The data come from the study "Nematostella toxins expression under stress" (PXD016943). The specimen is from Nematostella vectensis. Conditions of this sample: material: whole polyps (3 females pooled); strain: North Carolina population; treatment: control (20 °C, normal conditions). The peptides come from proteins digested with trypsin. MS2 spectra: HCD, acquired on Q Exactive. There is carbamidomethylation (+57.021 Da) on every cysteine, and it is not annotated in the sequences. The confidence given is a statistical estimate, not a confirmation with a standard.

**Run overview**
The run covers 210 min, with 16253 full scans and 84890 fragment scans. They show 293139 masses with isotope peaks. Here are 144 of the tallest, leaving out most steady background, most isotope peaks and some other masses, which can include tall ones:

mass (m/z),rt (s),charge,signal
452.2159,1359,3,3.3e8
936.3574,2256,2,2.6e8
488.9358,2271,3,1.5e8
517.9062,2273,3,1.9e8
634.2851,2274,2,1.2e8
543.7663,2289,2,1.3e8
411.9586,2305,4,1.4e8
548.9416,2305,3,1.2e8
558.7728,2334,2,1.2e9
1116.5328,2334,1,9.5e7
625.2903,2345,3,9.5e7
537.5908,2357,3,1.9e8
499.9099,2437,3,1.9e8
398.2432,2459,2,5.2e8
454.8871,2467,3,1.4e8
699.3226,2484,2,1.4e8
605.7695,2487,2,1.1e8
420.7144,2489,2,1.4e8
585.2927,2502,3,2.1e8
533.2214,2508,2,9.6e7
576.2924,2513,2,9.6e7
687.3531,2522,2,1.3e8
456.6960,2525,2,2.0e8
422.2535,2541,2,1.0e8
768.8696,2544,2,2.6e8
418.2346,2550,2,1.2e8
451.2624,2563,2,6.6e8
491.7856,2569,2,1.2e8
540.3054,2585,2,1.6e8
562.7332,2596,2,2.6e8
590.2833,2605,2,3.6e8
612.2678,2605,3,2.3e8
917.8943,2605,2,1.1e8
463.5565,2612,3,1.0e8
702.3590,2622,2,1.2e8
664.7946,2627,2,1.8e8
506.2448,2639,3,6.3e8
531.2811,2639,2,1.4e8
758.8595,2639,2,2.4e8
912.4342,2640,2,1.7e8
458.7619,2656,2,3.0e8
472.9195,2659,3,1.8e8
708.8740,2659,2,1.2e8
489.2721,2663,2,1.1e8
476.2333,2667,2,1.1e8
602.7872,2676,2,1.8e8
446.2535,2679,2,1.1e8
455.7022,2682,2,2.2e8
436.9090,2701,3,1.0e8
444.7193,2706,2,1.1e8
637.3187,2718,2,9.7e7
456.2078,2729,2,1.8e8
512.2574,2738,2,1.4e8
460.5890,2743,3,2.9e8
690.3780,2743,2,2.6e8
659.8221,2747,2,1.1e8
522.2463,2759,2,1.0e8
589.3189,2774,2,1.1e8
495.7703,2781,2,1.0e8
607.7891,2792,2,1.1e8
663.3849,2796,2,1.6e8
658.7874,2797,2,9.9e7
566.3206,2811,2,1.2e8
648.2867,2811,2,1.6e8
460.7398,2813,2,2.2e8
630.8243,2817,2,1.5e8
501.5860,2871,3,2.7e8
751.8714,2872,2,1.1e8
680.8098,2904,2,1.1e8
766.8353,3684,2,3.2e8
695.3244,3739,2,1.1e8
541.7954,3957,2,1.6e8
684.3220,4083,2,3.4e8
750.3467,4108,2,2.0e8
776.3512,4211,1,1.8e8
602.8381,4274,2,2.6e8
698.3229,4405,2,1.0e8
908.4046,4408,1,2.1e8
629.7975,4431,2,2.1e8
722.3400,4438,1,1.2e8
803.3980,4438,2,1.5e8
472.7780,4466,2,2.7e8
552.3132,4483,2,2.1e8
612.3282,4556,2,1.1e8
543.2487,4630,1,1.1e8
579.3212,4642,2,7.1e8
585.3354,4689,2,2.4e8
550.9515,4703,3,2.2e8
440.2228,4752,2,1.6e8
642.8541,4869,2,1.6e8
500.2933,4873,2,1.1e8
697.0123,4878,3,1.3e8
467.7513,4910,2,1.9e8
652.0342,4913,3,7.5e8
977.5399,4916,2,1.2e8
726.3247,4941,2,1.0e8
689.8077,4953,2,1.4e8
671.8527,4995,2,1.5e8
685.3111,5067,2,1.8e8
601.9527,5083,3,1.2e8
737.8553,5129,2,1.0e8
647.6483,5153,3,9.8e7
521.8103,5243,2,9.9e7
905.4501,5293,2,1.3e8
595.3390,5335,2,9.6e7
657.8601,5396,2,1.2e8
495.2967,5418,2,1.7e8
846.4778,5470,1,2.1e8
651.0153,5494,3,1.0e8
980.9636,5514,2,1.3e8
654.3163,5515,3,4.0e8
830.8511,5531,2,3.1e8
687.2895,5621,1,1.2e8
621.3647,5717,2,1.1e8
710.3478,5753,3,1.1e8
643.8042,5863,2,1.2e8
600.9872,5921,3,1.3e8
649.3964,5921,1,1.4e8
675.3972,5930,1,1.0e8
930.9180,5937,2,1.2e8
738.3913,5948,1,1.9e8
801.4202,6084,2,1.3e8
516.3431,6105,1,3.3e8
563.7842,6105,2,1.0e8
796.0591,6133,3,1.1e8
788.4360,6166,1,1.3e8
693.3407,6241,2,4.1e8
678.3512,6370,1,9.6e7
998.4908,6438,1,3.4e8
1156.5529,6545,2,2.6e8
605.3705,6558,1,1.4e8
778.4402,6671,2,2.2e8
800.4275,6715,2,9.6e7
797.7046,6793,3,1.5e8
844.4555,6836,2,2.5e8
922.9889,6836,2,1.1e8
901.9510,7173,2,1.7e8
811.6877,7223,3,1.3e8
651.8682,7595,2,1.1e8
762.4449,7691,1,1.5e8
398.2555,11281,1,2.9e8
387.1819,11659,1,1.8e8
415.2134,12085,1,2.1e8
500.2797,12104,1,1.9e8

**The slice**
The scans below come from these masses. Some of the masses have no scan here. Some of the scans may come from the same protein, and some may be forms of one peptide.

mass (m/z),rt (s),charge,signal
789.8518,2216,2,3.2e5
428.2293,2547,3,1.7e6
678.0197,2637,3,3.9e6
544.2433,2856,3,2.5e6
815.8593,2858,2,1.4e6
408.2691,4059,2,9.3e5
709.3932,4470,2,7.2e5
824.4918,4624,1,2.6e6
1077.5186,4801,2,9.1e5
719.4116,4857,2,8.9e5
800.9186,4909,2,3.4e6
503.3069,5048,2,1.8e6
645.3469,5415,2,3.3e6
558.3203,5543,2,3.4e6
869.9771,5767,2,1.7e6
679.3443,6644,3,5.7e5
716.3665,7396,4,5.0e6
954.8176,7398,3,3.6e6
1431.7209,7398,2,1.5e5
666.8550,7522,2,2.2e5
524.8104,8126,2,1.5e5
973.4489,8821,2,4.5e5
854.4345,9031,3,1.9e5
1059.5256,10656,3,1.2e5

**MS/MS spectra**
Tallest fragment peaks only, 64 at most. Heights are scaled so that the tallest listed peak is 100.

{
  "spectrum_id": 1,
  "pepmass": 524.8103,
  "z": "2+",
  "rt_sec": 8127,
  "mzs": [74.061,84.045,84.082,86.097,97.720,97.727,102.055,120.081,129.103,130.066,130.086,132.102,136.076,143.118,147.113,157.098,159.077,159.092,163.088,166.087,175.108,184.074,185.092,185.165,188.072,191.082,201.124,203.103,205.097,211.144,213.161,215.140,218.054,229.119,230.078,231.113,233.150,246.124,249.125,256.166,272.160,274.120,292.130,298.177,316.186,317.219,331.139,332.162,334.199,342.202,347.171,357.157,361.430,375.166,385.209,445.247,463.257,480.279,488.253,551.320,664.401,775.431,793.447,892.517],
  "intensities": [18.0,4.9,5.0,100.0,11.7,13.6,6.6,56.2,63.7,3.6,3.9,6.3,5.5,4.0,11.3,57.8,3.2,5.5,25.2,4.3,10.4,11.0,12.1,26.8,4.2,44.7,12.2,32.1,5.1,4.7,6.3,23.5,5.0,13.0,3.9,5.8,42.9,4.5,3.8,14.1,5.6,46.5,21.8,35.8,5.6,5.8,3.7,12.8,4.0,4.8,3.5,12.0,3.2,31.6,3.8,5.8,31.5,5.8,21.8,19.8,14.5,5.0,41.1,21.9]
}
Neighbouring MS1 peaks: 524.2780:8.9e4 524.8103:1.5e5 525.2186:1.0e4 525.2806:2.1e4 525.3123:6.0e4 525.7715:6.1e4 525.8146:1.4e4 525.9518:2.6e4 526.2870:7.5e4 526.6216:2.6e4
Identified fragments: 147.113 [y(1) +K]; 317.219 [y(3) +GL]; 480.279 [y(4) +Y]; 551.320 [y(5) +A]; 664.401 [y(6) +I]; 793.447 [y(7) +E]; 892.517 [y(8) +V]; 157.098 [b(1) +(+43.01)-L]; 256.166 [b(2) +V]; 385.209 [b(3) +E]; 130.086 [y(1)-NH3]; 463.257 [y(4)-NH3]; 775.431 [y(7)-H2O]; 129.103 [a(1)]; 292.130 [int(AYG)]; 342.202 [int(VEI)]; 84.045 [immonium E-H2O]; 84.082 [immonium K-NH3]; 86.097 [immonium L/I]; 102.055 [immonium E]; 136.076 [immonium Y]
Putative peptide: (+43.01)-LVEIAYGLK
ID confidence: good, 85%

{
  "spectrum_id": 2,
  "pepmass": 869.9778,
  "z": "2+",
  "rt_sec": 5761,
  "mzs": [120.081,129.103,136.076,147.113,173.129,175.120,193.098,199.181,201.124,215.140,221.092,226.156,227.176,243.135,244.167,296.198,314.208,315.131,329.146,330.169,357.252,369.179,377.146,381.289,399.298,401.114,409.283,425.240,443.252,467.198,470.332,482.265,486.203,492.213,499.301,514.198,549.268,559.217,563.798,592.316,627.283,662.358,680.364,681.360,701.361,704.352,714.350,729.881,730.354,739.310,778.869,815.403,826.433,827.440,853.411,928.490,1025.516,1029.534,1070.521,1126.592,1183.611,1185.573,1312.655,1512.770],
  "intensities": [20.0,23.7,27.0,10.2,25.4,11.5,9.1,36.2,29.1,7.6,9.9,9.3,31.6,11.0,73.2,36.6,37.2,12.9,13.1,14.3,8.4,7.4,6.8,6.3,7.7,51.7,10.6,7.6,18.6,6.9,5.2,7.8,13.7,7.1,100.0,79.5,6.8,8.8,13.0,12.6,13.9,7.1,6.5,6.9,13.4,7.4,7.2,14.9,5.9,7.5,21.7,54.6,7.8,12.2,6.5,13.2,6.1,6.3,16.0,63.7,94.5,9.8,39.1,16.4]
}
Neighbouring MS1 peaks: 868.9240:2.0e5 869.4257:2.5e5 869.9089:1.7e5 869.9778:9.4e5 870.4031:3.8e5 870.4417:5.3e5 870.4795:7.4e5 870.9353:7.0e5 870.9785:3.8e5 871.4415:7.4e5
Identified fragments: 175.120 [y(1) +R]; 499.301 [y(4) +PNI]; 701.361 [y(6) +SD]; 815.403 [y(7) +N]; 928.490 [y(8) +I]; 1029.534 [y(9) +T]; 1126.592 [y(10) +P]; 563.798 [y(10)++]; 1183.611 [y(11) +G]; 1312.655 [y(12) +E]; 1512.770 [y(14) +SL]; 227.176 [b(2) +IL]; 314.208 [b(3) +S]; 296.198 [b(3)-H2O]; 409.283 [b(4)-H2O]; 199.181 [a(2)]; 173.129 [int(LS-CO)]; 201.124 [int(LS)]; 215.140 [int(TI)]; 243.135 [int(LE)]; 330.169 [int(SLE)]; 443.252 [int(LSLE)]
Putative peptide: ILSLEGPTINSDPNIR
ID confidence: firm, 99%

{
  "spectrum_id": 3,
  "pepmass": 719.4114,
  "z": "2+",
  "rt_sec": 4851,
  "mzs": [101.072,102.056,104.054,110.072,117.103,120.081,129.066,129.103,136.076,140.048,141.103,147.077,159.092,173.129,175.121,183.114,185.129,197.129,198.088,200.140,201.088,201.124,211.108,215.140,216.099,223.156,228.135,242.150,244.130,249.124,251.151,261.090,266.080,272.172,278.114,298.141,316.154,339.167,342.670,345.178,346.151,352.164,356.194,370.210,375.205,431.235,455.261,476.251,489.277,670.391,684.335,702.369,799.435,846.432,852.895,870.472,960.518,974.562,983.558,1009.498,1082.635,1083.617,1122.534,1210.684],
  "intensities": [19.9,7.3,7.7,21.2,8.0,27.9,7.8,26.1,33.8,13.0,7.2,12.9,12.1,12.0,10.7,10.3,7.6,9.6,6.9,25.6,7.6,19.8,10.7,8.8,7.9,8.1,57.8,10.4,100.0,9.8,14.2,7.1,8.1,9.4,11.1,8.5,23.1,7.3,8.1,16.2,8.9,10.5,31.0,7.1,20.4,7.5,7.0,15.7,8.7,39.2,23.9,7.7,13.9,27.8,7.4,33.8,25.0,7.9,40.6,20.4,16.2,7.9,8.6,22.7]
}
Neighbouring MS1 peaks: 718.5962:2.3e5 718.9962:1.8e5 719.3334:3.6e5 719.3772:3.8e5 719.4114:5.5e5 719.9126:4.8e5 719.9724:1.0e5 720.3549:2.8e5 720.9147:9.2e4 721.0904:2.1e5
Identified fragments: 175.121 [y(1) +R]; 670.391 [y(6)]; 799.435 [y(7) +E]; 870.472 [y(8) +A]; 983.558 [y(9) +L]; 1082.635 [y(10) +V]; 1210.684 [y(11) +Q]; 228.135 [b(2) +VQ]; 356.194 [b(3) +Q]; 455.261 [b(4) +V]; 211.108 [b(2)-NH3]; 339.167 [b(3)-NH3]; 200.140 [a(2)]; 298.141 [int(AEP)]; 101.072 [immonium Q]; 102.056 [immonium E]
Putative peptide: VQQVLAEPGVLER
ID confidence: firm, 99%

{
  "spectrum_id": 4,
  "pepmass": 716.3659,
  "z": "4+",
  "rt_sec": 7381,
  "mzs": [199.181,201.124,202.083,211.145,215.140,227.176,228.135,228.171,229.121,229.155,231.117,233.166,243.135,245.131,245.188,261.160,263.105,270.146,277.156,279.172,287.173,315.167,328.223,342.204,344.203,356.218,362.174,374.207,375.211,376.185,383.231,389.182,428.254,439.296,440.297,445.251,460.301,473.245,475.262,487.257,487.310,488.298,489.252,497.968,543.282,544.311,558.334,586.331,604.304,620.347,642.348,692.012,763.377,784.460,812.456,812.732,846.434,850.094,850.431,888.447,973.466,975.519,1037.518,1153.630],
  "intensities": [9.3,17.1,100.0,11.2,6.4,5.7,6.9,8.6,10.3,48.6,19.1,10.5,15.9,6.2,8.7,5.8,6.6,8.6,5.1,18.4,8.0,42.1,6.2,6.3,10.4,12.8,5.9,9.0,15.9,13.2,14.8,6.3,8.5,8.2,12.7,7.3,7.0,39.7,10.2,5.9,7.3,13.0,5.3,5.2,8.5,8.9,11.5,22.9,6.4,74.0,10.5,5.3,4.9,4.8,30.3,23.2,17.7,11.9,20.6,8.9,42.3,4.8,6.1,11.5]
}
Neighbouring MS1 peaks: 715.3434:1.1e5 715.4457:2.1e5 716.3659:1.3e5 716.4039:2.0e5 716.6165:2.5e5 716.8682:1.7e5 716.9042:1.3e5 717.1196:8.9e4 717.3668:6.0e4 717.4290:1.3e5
Identified fragments: 475.262 [y(4)]; 604.304 [y(5) +E]; 846.434 [y(7) +EL]; 544.311 [y(9)++ +LK]; 973.466 [y(16)++]; 1037.518 [y(17)++ +K]; 692.012 [y(17)+++]; 763.377 [y(19)+++ +DV]; 850.094 [y(21)+++ +IF]; 202.083 [b(2) +SN]; 315.167 [b(3) +I]; 428.254 [b(4) +I]; 287.173 [a(3)]; 362.174 [int(FDV)]; 376.185 [int(IFD)]; 850.431 [y(21)+++ isotope]
Putative peptide: SNIIFDVKPWDDETDLKELENSVR
ID confidence: good, 90%

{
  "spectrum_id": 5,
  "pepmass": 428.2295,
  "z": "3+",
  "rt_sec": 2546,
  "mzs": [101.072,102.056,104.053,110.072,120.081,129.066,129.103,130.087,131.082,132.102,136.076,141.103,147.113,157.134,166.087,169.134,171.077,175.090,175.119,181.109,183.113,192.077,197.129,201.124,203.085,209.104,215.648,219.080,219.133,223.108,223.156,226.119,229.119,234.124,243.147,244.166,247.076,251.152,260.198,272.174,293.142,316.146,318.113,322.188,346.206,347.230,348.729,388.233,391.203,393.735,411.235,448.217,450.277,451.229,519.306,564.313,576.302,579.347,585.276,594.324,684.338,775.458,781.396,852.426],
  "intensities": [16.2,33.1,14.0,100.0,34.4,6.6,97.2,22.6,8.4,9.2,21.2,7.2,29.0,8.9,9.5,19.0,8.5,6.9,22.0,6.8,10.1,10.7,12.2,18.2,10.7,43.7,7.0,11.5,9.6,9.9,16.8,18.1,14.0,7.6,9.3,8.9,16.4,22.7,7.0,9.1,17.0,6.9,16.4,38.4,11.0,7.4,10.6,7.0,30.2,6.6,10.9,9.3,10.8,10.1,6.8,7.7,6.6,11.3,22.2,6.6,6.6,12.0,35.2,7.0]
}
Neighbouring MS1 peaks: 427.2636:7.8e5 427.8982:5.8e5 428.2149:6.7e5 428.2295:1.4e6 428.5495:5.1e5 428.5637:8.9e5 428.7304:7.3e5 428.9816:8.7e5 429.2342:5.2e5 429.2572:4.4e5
Identified fragments: 132.102 [y(1) +L]; 219.133 [y(2) +S]; 347.230 [y(3) +K]; 322.188 [b(3) +IAH]; 564.313 [b(5) +LE]; 201.124 [y(2)-H2O]; 157.134 [a(2)]; 102.056 [immonium E]; 110.072 [immonium H]
Putative peptide: IAHLEEENKSL
ID confidence: fair, 70%

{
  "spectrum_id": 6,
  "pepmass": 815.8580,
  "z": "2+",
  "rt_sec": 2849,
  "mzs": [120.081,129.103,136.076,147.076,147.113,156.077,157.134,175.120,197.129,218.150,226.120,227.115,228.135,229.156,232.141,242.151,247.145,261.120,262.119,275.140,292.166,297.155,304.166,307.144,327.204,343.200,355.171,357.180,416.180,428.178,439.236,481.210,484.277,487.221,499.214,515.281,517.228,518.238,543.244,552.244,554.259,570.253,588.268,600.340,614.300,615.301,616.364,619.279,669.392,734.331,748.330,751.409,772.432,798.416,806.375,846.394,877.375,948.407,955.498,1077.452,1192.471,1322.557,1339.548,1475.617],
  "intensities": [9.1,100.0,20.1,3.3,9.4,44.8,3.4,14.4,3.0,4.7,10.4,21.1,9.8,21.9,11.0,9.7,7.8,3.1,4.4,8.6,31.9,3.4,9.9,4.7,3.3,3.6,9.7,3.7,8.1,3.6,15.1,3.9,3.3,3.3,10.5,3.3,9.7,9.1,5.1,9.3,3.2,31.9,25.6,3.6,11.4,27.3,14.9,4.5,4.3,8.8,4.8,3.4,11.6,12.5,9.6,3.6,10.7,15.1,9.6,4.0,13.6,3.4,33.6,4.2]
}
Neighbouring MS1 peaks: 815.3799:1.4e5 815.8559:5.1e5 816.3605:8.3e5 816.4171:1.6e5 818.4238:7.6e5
Identified fragments: 156.077 [y(1) +H]; 227.115 [y(2) +A]; 355.171 [y(3) +Q]; 518.238 [y(4) +Y]; 619.279 [y(5) +T]; 748.330 [y(6) +E]; 877.375 [y(7) +E]; 948.407 [y(8) +A]; 1077.452 [y(9) +E]; 1192.471 [y(10) +D]; 1339.548 [y(11) +F]; 734.331 [y(12)++ +K]; 292.166 [b(2) +YK]; 439.236 [b(3) +F]; 554.259 [b(4) +D]; 1475.617 [b(12)]; 275.140 [b(2)-NH3]; 120.081 [immonium F]; 136.076 [immonium Y]
Putative peptide: YKFDEAEETYQAH
ID confidence: firm, 99%

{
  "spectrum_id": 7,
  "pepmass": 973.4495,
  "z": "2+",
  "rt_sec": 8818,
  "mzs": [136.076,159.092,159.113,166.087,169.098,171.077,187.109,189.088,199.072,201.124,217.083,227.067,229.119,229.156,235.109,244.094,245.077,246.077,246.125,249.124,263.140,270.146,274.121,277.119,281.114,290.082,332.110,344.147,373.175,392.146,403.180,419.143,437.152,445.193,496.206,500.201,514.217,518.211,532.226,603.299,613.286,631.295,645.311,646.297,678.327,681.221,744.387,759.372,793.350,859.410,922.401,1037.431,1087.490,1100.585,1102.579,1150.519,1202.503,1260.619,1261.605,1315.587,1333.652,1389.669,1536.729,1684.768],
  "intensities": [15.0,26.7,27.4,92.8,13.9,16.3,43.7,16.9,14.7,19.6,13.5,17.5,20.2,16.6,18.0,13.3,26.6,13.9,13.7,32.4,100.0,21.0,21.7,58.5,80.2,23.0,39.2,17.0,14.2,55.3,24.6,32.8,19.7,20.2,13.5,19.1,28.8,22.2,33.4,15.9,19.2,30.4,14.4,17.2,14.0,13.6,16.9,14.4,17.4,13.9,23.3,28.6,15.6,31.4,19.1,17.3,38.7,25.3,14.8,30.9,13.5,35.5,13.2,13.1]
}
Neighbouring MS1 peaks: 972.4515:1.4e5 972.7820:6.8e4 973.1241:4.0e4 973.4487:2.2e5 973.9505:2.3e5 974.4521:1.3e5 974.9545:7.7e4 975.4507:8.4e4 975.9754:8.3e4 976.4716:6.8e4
Identified fragments: 166.087 [y(1) +F]; 281.114 [y(2) +D]; 1087.490 [y(8)]; 1202.503 [y(9) +D]; 1315.587 [y(10) +I]; 187.109 [b(2) +VS]; 403.180 [b(4) +TD]; 518.211 [b(5) +D]; 631.295 [b(6) +L]; 744.387 [b(7) +I]; 859.410 [b(8) +D]; 1100.585 [b(10) +KL]; 1260.619 [b(11) +C]; 1389.669 [b(12) +E]; 1536.729 [b(13) +F]; 392.146 [y(3)-H2O]; 169.098 [b(2)-H2O]; 270.146 [b(3)-H2O]; 500.201 [b(5)-H2O]; 613.286 [b(6)-H2O]; 159.113 [a(2)]; 603.299 [a(6)]; 171.077 [int(ST-H2O)]; 189.088 [int(ST)]; 199.072 [int(TD-H2O)]; 201.124 [int(DL-CO)]; 217.083 [int(TD)]; 227.067 [int(ED-H2O)]; 229.119 [int(DL)]; 245.077 [int(ED)]; 249.124 [int(EF-CO)]; 274.121 [int(LC)]; 277.119 [int(EF)]; 290.082 [int(CE)]; 332.110 [int(TDD)]; 344.147 [int(DDL)]; 419.143 [int(STDD)]; 437.152 [int(CEF)]; 445.193 [int(TDDL)]
Putative peptide: VSTDDLIDKLCEFEDF
ID confidence: firm, 99%

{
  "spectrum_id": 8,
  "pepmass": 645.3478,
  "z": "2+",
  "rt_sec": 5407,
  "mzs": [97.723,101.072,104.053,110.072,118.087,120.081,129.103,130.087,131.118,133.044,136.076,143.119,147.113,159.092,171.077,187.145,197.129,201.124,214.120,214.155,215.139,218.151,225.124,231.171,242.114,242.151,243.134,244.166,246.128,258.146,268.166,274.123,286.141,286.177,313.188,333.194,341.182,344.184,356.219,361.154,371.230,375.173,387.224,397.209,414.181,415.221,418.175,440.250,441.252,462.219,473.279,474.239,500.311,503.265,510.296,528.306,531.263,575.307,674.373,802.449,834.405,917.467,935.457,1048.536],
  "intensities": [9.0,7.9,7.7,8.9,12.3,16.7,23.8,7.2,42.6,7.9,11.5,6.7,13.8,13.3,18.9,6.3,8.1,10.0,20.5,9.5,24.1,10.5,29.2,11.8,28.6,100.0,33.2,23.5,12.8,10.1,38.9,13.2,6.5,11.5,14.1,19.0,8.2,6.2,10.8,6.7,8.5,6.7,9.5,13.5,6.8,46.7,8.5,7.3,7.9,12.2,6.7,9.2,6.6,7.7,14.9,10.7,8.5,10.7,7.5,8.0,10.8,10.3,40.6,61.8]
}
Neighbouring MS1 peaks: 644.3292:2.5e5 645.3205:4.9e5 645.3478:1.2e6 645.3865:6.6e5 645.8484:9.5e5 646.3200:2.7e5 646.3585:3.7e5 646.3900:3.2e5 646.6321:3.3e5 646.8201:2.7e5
Identified fragments: 147.113 [y(1) +K]; 218.151 [y(2) +A]; 462.219 [y(4) +ED]; 575.307 [y(5) +I]; 674.373 [y(6) +V]; 834.405 [y(7) +C]; 935.457 [y(8) +T]; 1048.536 [y(9) +I]; 242.151 [b(2) +LQ]; 129.103 [y(1)-H2O]; 130.087 [y(1)-NH3]; 201.124 [y(2)-NH3]; 225.124 [b(2)-NH3]; 214.155 [a(2)]; 361.154 [int(TCV)]; 375.173 [int(ITC)]; 474.239 [int(ITCV)]; 101.072 [immonium Q]; 133.044 [immonium C(cam)]
Putative peptide: LQITCVIEDAK
ID confidence: firm, 99%

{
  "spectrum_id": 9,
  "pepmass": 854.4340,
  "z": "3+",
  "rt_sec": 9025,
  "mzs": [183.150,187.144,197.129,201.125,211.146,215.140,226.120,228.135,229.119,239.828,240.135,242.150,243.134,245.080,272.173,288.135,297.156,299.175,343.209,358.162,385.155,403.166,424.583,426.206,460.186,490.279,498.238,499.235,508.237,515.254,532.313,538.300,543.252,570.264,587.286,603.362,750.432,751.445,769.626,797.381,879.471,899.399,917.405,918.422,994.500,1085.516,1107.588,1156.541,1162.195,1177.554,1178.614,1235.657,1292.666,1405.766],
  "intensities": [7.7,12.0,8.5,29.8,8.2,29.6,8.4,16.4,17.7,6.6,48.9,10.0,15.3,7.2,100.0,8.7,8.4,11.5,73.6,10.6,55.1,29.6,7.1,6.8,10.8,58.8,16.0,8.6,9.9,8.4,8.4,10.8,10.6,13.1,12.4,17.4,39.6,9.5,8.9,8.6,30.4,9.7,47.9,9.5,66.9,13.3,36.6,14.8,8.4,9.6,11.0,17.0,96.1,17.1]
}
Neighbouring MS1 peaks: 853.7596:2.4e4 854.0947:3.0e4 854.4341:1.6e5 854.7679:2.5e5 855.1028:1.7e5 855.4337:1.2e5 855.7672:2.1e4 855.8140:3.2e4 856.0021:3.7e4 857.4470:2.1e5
Identified fragments: 272.173 [y(2) +PR]; 343.209 [y(3) +A]; 490.279 [y(4) +F]; 603.362 [y(5) +I]; 750.432 [y(6) +F]; 879.471 [y(7) +E]; 994.500 [y(8) +D]; 1107.588 [y(9) +L]; 1178.614 [y(10) +A]; 1235.657 [y(11) +G]; 1292.666 [y(12) +G]; 1405.766 [y(13) +I]; 243.134 [b(2) +EL]; 403.166 [b(3) +C]; 587.286 [b(5) +LA]; 917.405 [b(8) +DSQ]; 1156.541 [b(11) +PAA]; 385.155 [b(3)-H2O]; 498.238 [b(4)-H2O]; 899.399 [b(8)-H2O]; 215.140 [a(2)]; 201.125 [int(LD-CO)]; 226.120 [int(QP)]; 228.135 [int(IGG)]; 229.119 [int(LD)]; 240.135 [int(PAA)]; 242.150 [int(AIG)]; 245.080 [int(DE)]; 297.156 [int(QPA)]; 299.175 [int(AIGG)]; 358.162 [int(LDE)]; 460.186 [int(CLAD)]
Putative peptide: ELCLADSQPAAIGGALDEFIFAPR
ID confidence: firm, 99%

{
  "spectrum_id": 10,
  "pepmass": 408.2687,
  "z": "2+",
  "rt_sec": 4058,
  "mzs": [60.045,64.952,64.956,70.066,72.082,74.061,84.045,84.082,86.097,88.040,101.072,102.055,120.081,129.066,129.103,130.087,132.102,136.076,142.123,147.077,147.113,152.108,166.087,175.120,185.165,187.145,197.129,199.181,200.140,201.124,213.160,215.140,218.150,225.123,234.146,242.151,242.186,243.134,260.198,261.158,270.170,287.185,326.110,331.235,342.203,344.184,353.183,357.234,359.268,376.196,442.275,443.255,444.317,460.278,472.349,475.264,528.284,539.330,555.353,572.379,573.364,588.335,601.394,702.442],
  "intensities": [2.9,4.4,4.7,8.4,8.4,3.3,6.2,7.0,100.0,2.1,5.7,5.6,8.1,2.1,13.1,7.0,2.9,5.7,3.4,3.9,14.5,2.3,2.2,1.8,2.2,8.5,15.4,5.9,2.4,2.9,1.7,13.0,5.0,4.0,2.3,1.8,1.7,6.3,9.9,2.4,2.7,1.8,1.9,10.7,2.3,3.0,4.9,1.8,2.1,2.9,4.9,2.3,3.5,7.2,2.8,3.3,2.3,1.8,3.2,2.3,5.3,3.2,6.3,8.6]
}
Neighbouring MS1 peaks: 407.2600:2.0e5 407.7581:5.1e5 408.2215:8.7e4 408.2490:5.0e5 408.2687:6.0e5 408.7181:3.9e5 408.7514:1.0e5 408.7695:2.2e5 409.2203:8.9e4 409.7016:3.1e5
Identified fragments: 147.113 [y(1) +K]; 260.198 [y(2) +L]; 359.268 [y(3) +V]; 472.349 [y(4) +L]; 601.394 [y(5) +E]; 702.442 [y(6) +T]; 215.140 [b(2) +LT]; 344.184 [b(3) +E]; 129.103 [y(1)-H2O]; 130.087 [y(1)-NH3]; 242.186 [y(2)-H2O]; 197.129 [b(2)-H2O]; 187.145 [a(2)]; 185.165 [int(LV-CO)]; 213.160 [int(LV)]; 225.123 [int(EL-H2O)]; 243.134 [int(EL)]; 342.203 [int(ELV)]; 443.255 [int(TELV)]; 72.082 [immonium V]; 74.061 [immonium T]; 84.045 [immonium E-H2O]; 84.082 [immonium K-NH3]; 86.097 [immonium L/I]; 102.055 [immonium E]
Putative peptide: LTELVLK
ID confidence: firm, 99%

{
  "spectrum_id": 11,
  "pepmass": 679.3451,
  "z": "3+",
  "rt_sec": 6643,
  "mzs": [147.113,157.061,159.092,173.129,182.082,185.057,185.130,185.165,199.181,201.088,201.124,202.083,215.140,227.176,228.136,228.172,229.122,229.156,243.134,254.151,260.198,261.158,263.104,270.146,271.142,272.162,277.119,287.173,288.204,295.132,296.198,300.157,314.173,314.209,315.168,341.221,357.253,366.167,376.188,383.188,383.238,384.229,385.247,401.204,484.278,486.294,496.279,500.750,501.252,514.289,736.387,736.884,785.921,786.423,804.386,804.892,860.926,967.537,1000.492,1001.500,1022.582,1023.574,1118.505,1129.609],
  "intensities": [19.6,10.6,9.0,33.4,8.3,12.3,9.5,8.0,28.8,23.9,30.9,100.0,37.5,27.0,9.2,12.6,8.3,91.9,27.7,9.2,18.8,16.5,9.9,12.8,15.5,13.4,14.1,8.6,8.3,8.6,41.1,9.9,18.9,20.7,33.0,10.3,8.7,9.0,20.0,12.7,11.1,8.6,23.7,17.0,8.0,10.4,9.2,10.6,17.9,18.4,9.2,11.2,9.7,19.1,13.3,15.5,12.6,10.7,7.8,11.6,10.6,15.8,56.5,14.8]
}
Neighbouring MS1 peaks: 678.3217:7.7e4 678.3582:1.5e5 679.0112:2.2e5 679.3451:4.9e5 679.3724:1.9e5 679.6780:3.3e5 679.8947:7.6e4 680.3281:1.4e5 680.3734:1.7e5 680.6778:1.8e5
Identified fragments: 147.113 [y(1) +K]; 260.198 [y(2) +L]; 1118.505 [y(9)]; 804.386 [y(13)++]; 860.926 [y(14)++ +I]; 202.083 [b(2) +SN]; 315.168 [b(3) +I]; 185.057 [b(2)-NH3]; 287.173 [a(3)]; 341.221 [int(NII)]; 376.188 [int(IFD)]; 159.092 [immonium W]; 804.892 [y(13)++ isotope]
Putative peptide: SNIIFDVKPWDDETDLK as its M+1 isotope
ID confidence: good, 90%

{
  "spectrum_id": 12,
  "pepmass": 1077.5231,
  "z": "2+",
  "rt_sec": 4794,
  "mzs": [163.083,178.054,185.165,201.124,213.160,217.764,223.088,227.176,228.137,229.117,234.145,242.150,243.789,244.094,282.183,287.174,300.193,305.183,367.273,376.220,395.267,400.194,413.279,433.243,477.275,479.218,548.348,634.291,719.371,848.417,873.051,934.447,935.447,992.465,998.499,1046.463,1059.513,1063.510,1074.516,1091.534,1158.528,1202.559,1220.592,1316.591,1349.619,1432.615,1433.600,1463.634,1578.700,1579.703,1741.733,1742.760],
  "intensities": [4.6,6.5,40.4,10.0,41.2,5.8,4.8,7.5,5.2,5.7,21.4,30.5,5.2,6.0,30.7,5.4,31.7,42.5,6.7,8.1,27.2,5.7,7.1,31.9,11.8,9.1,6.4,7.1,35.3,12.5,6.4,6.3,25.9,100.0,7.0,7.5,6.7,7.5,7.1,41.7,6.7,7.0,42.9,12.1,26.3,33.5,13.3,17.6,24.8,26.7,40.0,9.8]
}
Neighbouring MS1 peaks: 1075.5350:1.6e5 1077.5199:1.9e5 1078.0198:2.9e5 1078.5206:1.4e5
Identified fragments: 234.145 [y(2) +SK]; 305.183 [y(3) +A]; 376.220 [y(4) +A]; 433.243 [y(5) +G]; 719.371 [y(8) +SAQ]; 848.417 [y(9) +E]; 935.447 [y(10) +S]; 992.465 [y(11) +G]; 1091.534 [y(12) +V]; 1220.592 [y(13) +E]; 1349.619 [y(14) +E]; 1578.700 [y(16) +DN]; 1741.733 [y(17) +Y]; 213.160 [b(2) +LV]; 300.193 [b(3) +S]; 413.279 [b(4) +L]; 934.447 [b(8)]; 1063.510 [b(9) +E]; 287.174 [y(3)-H2O]; 1074.516 [y(12)-NH3]; 282.183 [b(3)-H2O]; 395.267 [b(4)-H2O]; 1046.463 [b(9)-NH3]; 1202.559 [b(11)-NH3]; 185.165 [a(2)]; 201.124 [int(SL)]; 229.117 [int(EV)]; 244.094 [int(NE)]; 479.218 [int(SLYD)]; 1579.703 [y(16) isotope]
Putative peptide: LVSLYDNEEVGSESAQGAASK
ID confidence: firm, 99%

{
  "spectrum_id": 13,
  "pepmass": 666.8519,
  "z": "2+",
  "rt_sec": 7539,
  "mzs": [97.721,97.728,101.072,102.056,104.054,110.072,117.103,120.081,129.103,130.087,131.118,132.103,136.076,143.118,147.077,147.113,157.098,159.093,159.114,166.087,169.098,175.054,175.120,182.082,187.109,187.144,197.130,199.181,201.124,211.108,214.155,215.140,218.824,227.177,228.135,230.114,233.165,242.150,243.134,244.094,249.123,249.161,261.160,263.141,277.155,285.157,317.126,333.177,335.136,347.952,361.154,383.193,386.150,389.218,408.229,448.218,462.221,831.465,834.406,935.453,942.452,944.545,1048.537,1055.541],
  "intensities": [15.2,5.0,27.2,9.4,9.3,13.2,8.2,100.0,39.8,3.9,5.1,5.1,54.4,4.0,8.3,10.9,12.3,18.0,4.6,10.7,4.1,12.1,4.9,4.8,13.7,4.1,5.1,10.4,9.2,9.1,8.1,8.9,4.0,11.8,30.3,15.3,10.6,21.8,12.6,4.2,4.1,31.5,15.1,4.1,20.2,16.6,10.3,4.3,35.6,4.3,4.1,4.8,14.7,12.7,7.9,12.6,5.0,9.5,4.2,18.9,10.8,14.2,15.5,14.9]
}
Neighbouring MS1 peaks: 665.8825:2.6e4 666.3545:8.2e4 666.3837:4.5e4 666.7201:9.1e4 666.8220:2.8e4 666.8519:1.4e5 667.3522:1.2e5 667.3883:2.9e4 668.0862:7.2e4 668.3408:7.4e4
Compared with scan 8, the neutral mass is about 43.01 Da heavier. The peaks in common include that scan's y(1), y(4), y(7), y(8) and y(9). Shifted by that mass: that scan's b(2) to 285.157.
Identified fragments: 147.113 [y(1) +K]; 333.177 [y(3) +DA]; 462.221 [y(4) +E]; 834.406 [y(7) +CVI]; 935.453 [y(8) +T]; 1048.537 [y(9) +I]; 157.098 [b(1) +(+43.01)-L]; 285.157 [b(2) +Q]; 130.087 [y(1)-NH3]; 201.124 [y(2)-NH3]; 129.103 [a(1)]; 101.072 [immonium Q]; 102.056 [immonium E]
Putative peptide: (+43.01)-LQITCVIEDAK
ID confidence: fair, 75%

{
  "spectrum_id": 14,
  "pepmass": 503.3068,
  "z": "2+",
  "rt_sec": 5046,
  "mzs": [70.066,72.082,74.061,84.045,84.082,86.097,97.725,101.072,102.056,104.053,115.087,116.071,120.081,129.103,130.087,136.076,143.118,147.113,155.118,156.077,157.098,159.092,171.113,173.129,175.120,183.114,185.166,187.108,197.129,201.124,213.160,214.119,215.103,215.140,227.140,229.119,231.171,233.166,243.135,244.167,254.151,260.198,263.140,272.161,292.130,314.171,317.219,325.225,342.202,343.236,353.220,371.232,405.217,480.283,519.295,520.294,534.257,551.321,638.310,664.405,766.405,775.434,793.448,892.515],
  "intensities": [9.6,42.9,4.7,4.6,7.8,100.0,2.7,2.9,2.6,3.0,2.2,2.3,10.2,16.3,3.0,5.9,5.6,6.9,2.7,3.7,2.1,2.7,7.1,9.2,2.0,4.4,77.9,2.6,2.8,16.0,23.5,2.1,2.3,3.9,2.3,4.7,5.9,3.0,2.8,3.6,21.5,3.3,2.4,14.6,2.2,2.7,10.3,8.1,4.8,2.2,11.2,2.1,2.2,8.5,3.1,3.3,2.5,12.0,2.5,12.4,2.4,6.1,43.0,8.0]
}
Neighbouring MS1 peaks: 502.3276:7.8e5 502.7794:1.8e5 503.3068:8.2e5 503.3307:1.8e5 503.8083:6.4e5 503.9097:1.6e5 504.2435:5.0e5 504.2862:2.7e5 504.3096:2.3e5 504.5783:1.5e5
Against scan 1, the neutral mass is about 43.01 Da lighter. Shared peaks include that scan's y(1), y(3), y(4), y(5), y(6), y(7) and y(8). Moved by the same mass: that scan's b(2) to 213.160, b(3) to 342.202.
Identified fragments: 147.113 [y(1) +K]; 260.198 [y(2) +L]; 317.219 [y(3) +G]; 480.283 [y(4) +Y]; 551.321 [y(5) +A]; 664.405 [y(6) +I]; 793.448 [y(7) +E]; 892.515 [y(8) +V]; 213.160 [b(2) +LV]; 342.202 [b(3) +E]; 129.103 [y(1)-H2O]; 130.087 [y(1)-NH3]; 775.434 [y(7)-H2O]; 185.166 [a(2)]; 143.118 [int(GL-CO)]; 171.113 [int(GL)]; 201.124 [int(VE-CO)]; 215.140 [int(EI-CO)]; 229.119 [int(VE)]; 243.135 [int(EI)]; 292.130 [int(AYG)]; 314.171 [int(EIA)]; 405.217 [int(IAYG)]; 72.082 [immonium V]; 84.045 [immonium E-H2O]; 84.082 [immonium K-NH3]; 86.097 [immonium L/I]; 102.056 [immonium E]; 136.076 [immonium Y]
Putative peptide: LVEIAYGLK
ID confidence: firm, 99%

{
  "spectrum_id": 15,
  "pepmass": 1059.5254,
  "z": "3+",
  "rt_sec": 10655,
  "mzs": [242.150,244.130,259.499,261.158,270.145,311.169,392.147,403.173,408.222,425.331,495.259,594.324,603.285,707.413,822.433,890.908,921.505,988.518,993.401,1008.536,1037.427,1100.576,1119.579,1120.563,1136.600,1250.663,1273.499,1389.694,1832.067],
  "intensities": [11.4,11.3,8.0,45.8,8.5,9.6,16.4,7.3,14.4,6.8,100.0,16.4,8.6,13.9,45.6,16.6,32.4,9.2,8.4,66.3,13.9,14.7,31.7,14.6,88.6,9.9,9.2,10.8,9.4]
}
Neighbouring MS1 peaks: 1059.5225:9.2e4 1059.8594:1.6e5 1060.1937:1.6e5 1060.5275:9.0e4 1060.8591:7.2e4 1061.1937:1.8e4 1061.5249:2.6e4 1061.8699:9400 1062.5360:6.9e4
Identified fragments: 261.158 [y(2) +NK]; 408.222 [y(3) +F]; 495.259 [y(4) +S]; 594.324 [y(5) +V]; 707.413 [y(6) +I]; 822.433 [y(7) +D]; 921.505 [y(8) +V]; 1008.536 [y(9) +S]; 1136.600 [y(10) +Q]; 1100.576 [b(10)]; 890.908 [b(15)++]; 244.130 [y(2)-NH3]; 1119.579 [y(10)-NH3]; 270.145 [b(3)-H2O]; 242.150 [int(IQ)]; 392.147 [int(FED)]
Putative peptide: VSTDDLIDKLCEFEDFIQSVDIVSFNK
ID confidence: good, 90%

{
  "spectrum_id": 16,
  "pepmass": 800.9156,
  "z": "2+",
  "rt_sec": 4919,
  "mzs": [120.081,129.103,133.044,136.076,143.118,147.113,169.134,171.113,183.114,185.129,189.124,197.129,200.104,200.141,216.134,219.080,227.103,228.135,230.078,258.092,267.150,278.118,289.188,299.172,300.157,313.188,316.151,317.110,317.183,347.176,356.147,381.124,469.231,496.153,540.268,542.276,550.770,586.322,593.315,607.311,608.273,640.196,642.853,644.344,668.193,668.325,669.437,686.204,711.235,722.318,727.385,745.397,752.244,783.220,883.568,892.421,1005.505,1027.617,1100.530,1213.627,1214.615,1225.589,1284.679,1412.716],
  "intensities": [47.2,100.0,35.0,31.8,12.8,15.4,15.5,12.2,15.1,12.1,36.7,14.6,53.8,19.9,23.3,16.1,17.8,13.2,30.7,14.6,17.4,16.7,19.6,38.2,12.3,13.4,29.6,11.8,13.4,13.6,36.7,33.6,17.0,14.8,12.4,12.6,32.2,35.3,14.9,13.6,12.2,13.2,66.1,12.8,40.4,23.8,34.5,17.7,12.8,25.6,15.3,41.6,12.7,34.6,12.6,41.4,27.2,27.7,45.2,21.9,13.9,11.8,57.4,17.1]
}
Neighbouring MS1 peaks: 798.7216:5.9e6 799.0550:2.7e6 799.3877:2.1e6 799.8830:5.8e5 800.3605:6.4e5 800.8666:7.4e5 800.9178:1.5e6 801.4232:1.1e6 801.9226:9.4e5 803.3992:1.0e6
Identified fragments: 147.113 [y(1) +K]; 289.188 [y(3) +AA]; 669.437 [y(7)]; 883.568 [y(9) +TI]; 1027.617 [y(11) +GS]; 642.853 [y(13)++ +PC]; 230.078 [b(2) +ND]; 317.110 [b(3) +S]; 129.103 [y(1)-H2O]; 200.141 [y(2)-H2O]; 133.044 [immonium C(cam)]
Putative peptide: NDSPCGSTIGPILAAK
ID confidence: good, 90%

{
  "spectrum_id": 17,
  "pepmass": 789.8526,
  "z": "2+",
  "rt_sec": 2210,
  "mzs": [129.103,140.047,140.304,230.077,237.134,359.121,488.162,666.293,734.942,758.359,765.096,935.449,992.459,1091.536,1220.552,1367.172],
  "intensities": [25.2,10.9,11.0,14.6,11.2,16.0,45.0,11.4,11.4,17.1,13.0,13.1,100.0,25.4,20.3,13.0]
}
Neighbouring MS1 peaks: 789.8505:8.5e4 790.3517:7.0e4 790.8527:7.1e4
Relative to scan 12, the neutral mass is about 575.34 Da lighter. The peaks in common include scan 12's y(10), y(11) and y(12). Moved by the same mass: scan 12's b(9) to 488.162 (b(4) here).
Identified fragments: 935.449 [y(10)]; 992.459 [y(11) +G]; 1091.536 [y(12) +V]; 1220.552 [y(13) +E]; 230.077 [b(2) +DN]; 359.121 [b(3) +E]; 488.162 [b(4) +E]; 129.103 [y(1)-H2O]
Putative peptide: DNEEVGSESAQGAASK
ID confidence: good, 90%

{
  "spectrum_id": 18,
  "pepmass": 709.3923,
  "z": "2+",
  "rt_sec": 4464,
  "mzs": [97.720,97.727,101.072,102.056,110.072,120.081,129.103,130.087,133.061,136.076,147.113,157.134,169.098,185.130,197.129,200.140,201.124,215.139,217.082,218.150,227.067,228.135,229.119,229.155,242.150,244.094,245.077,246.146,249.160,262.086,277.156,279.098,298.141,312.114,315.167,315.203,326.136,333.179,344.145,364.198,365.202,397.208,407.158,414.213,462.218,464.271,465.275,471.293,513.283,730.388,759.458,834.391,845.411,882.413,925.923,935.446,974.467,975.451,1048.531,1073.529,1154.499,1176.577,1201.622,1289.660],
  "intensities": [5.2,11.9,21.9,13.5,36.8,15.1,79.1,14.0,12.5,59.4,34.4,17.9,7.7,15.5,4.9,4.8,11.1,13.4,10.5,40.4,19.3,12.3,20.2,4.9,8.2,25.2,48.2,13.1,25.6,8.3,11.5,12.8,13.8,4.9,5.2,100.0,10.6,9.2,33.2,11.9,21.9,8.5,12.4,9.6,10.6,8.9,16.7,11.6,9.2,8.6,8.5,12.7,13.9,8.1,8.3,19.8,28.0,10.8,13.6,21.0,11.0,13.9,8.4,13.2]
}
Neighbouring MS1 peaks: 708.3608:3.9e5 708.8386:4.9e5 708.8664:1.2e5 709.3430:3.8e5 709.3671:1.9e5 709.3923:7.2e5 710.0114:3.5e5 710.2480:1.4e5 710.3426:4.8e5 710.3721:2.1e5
Compared with scan 8, the neutral mass is about 128.09 Da heavier. Shared peaks include that scan's y(1), y(2), y(4), y(7), y(8) and y(9).
Identified fragments: 147.113 [y(1) +K]; 218.150 [y(2) +A]; 333.179 [y(3) +D]; 462.218 [y(4) +E]; 834.391 [y(7) +CVI]; 935.446 [y(8) +T]; 1048.531 [y(9) +I]; 1176.577 [y(10) +Q]; 1289.660 [y(11) +L]; 129.103 [y(1)-H2O]; 130.087 [y(1)-NH3]; 200.140 [y(2)-H2O]; 201.124 [y(2)-NH3]; 315.167 [y(3)-H2O]; 364.198 [b(6)-NH3++]; 101.072 [immonium Q]; 102.056 [immonium E]
Putative peptide: KLQITCVIEDAK
ID confidence: firm, 99%
Probable second peptide in the scan: EDVVEDMQGVPAK (2+), giving 245.077 [b(2)]; 315.203 [y(3)]; 344.145 [b(3)]; 471.293 [y(5)]; 730.388 [y(7)]; 845.411 [y(8)]; 1073.529 [y(10)]

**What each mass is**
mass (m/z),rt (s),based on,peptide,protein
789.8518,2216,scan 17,DNEEVGSESAQGAASK,Aspartyl aminopeptidase (A7RHL4)
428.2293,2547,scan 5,IAHLEEENKSL (uncertain),"Elongation factor 1-delta (A7SYL3), if the peptide is right"
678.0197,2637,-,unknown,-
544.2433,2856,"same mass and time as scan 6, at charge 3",YKFDEAEETYQAH,Elongation factor 1-delta (A7SYL3)
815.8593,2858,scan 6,YKFDEAEETYQAH,Elongation factor 1-delta (A7SYL3)
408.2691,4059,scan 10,LTELVLK,Aspartyl aminopeptidase (A7RHL4)
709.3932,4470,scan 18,KLQITCVIEDAK,Elongation factor 1-delta (A7SYL3)
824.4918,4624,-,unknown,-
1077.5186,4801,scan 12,LVSLYDNEEVGSESAQGAASK,Aspartyl aminopeptidase (A7RHL4)
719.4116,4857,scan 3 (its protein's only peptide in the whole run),VQQVLAEPGVLER,Glutathione synthetase (A7STC4) (rests on one peptide)
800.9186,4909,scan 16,NDSPCGSTIGPILAAK,Aspartyl aminopeptidase (A7RHL4)
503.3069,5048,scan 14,LVEIAYGLK,Elongation factor 1-delta (A7SYL3)
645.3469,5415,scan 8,LQITCVIEDAK,Elongation factor 1-delta (A7SYL3)
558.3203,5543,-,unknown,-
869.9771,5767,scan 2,ILSLEGPTINSDPNIR,Aspartyl aminopeptidase (A7RHL4)
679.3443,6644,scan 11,SNIIFDVKPWDDETDLK as its M+1 isotope,Elongation factor 1-delta (A7SYL3)
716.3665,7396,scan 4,SNIIFDVKPWDDETDLKELENSVR,Elongation factor 1-delta (A7SYL3)
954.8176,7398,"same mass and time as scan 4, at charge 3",SNIIFDVKPWDDETDLKELENSVR,Elongation factor 1-delta (A7SYL3)
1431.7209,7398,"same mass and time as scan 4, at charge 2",SNIIFDVKPWDDETDLKELENSVR,Elongation factor 1-delta (A7SYL3)
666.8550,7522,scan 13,(+43.01)-LQITCVIEDAK (uncertain),"Elongation factor 1-delta (A7SYL3), if the peptide is right"
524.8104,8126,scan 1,(+43.01)-LVEIAYGLK,Elongation factor 1-delta (A7SYL3)
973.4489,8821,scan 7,VSTDDLIDKLCEFEDF,Elongation factor 1-delta (A7SYL3)
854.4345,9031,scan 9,ELCLADSQPAAIGGALDEFIFAPR,Aspartyl aminopeptidase (A7RHL4)
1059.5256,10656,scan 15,VSTDDLIDKLCEFEDFIQSVDIVSFNK,Elongation factor 1-delta (A7SYL3)

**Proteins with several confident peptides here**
- Scans 1, 4, 6, 7, 8, 11, 14, 15 and 18: 8 peptides of Elongation factor 1-delta (NEMVEDRAFT_v1g219557, A7SYL3). These scans cover residues 10-22, 179-202 and 216-263 of its 264 residues. Scans 5 and 13 may belong here too.
- Scans 2, 9, 10, 12, 16 and 17: 6 peptides of Aspartyl aminopeptidase (NEMVEDRAFT_v1g238321, A7RHL4). These scans cover residues 237-260, 275-318 and 405-420 of its 471 residues.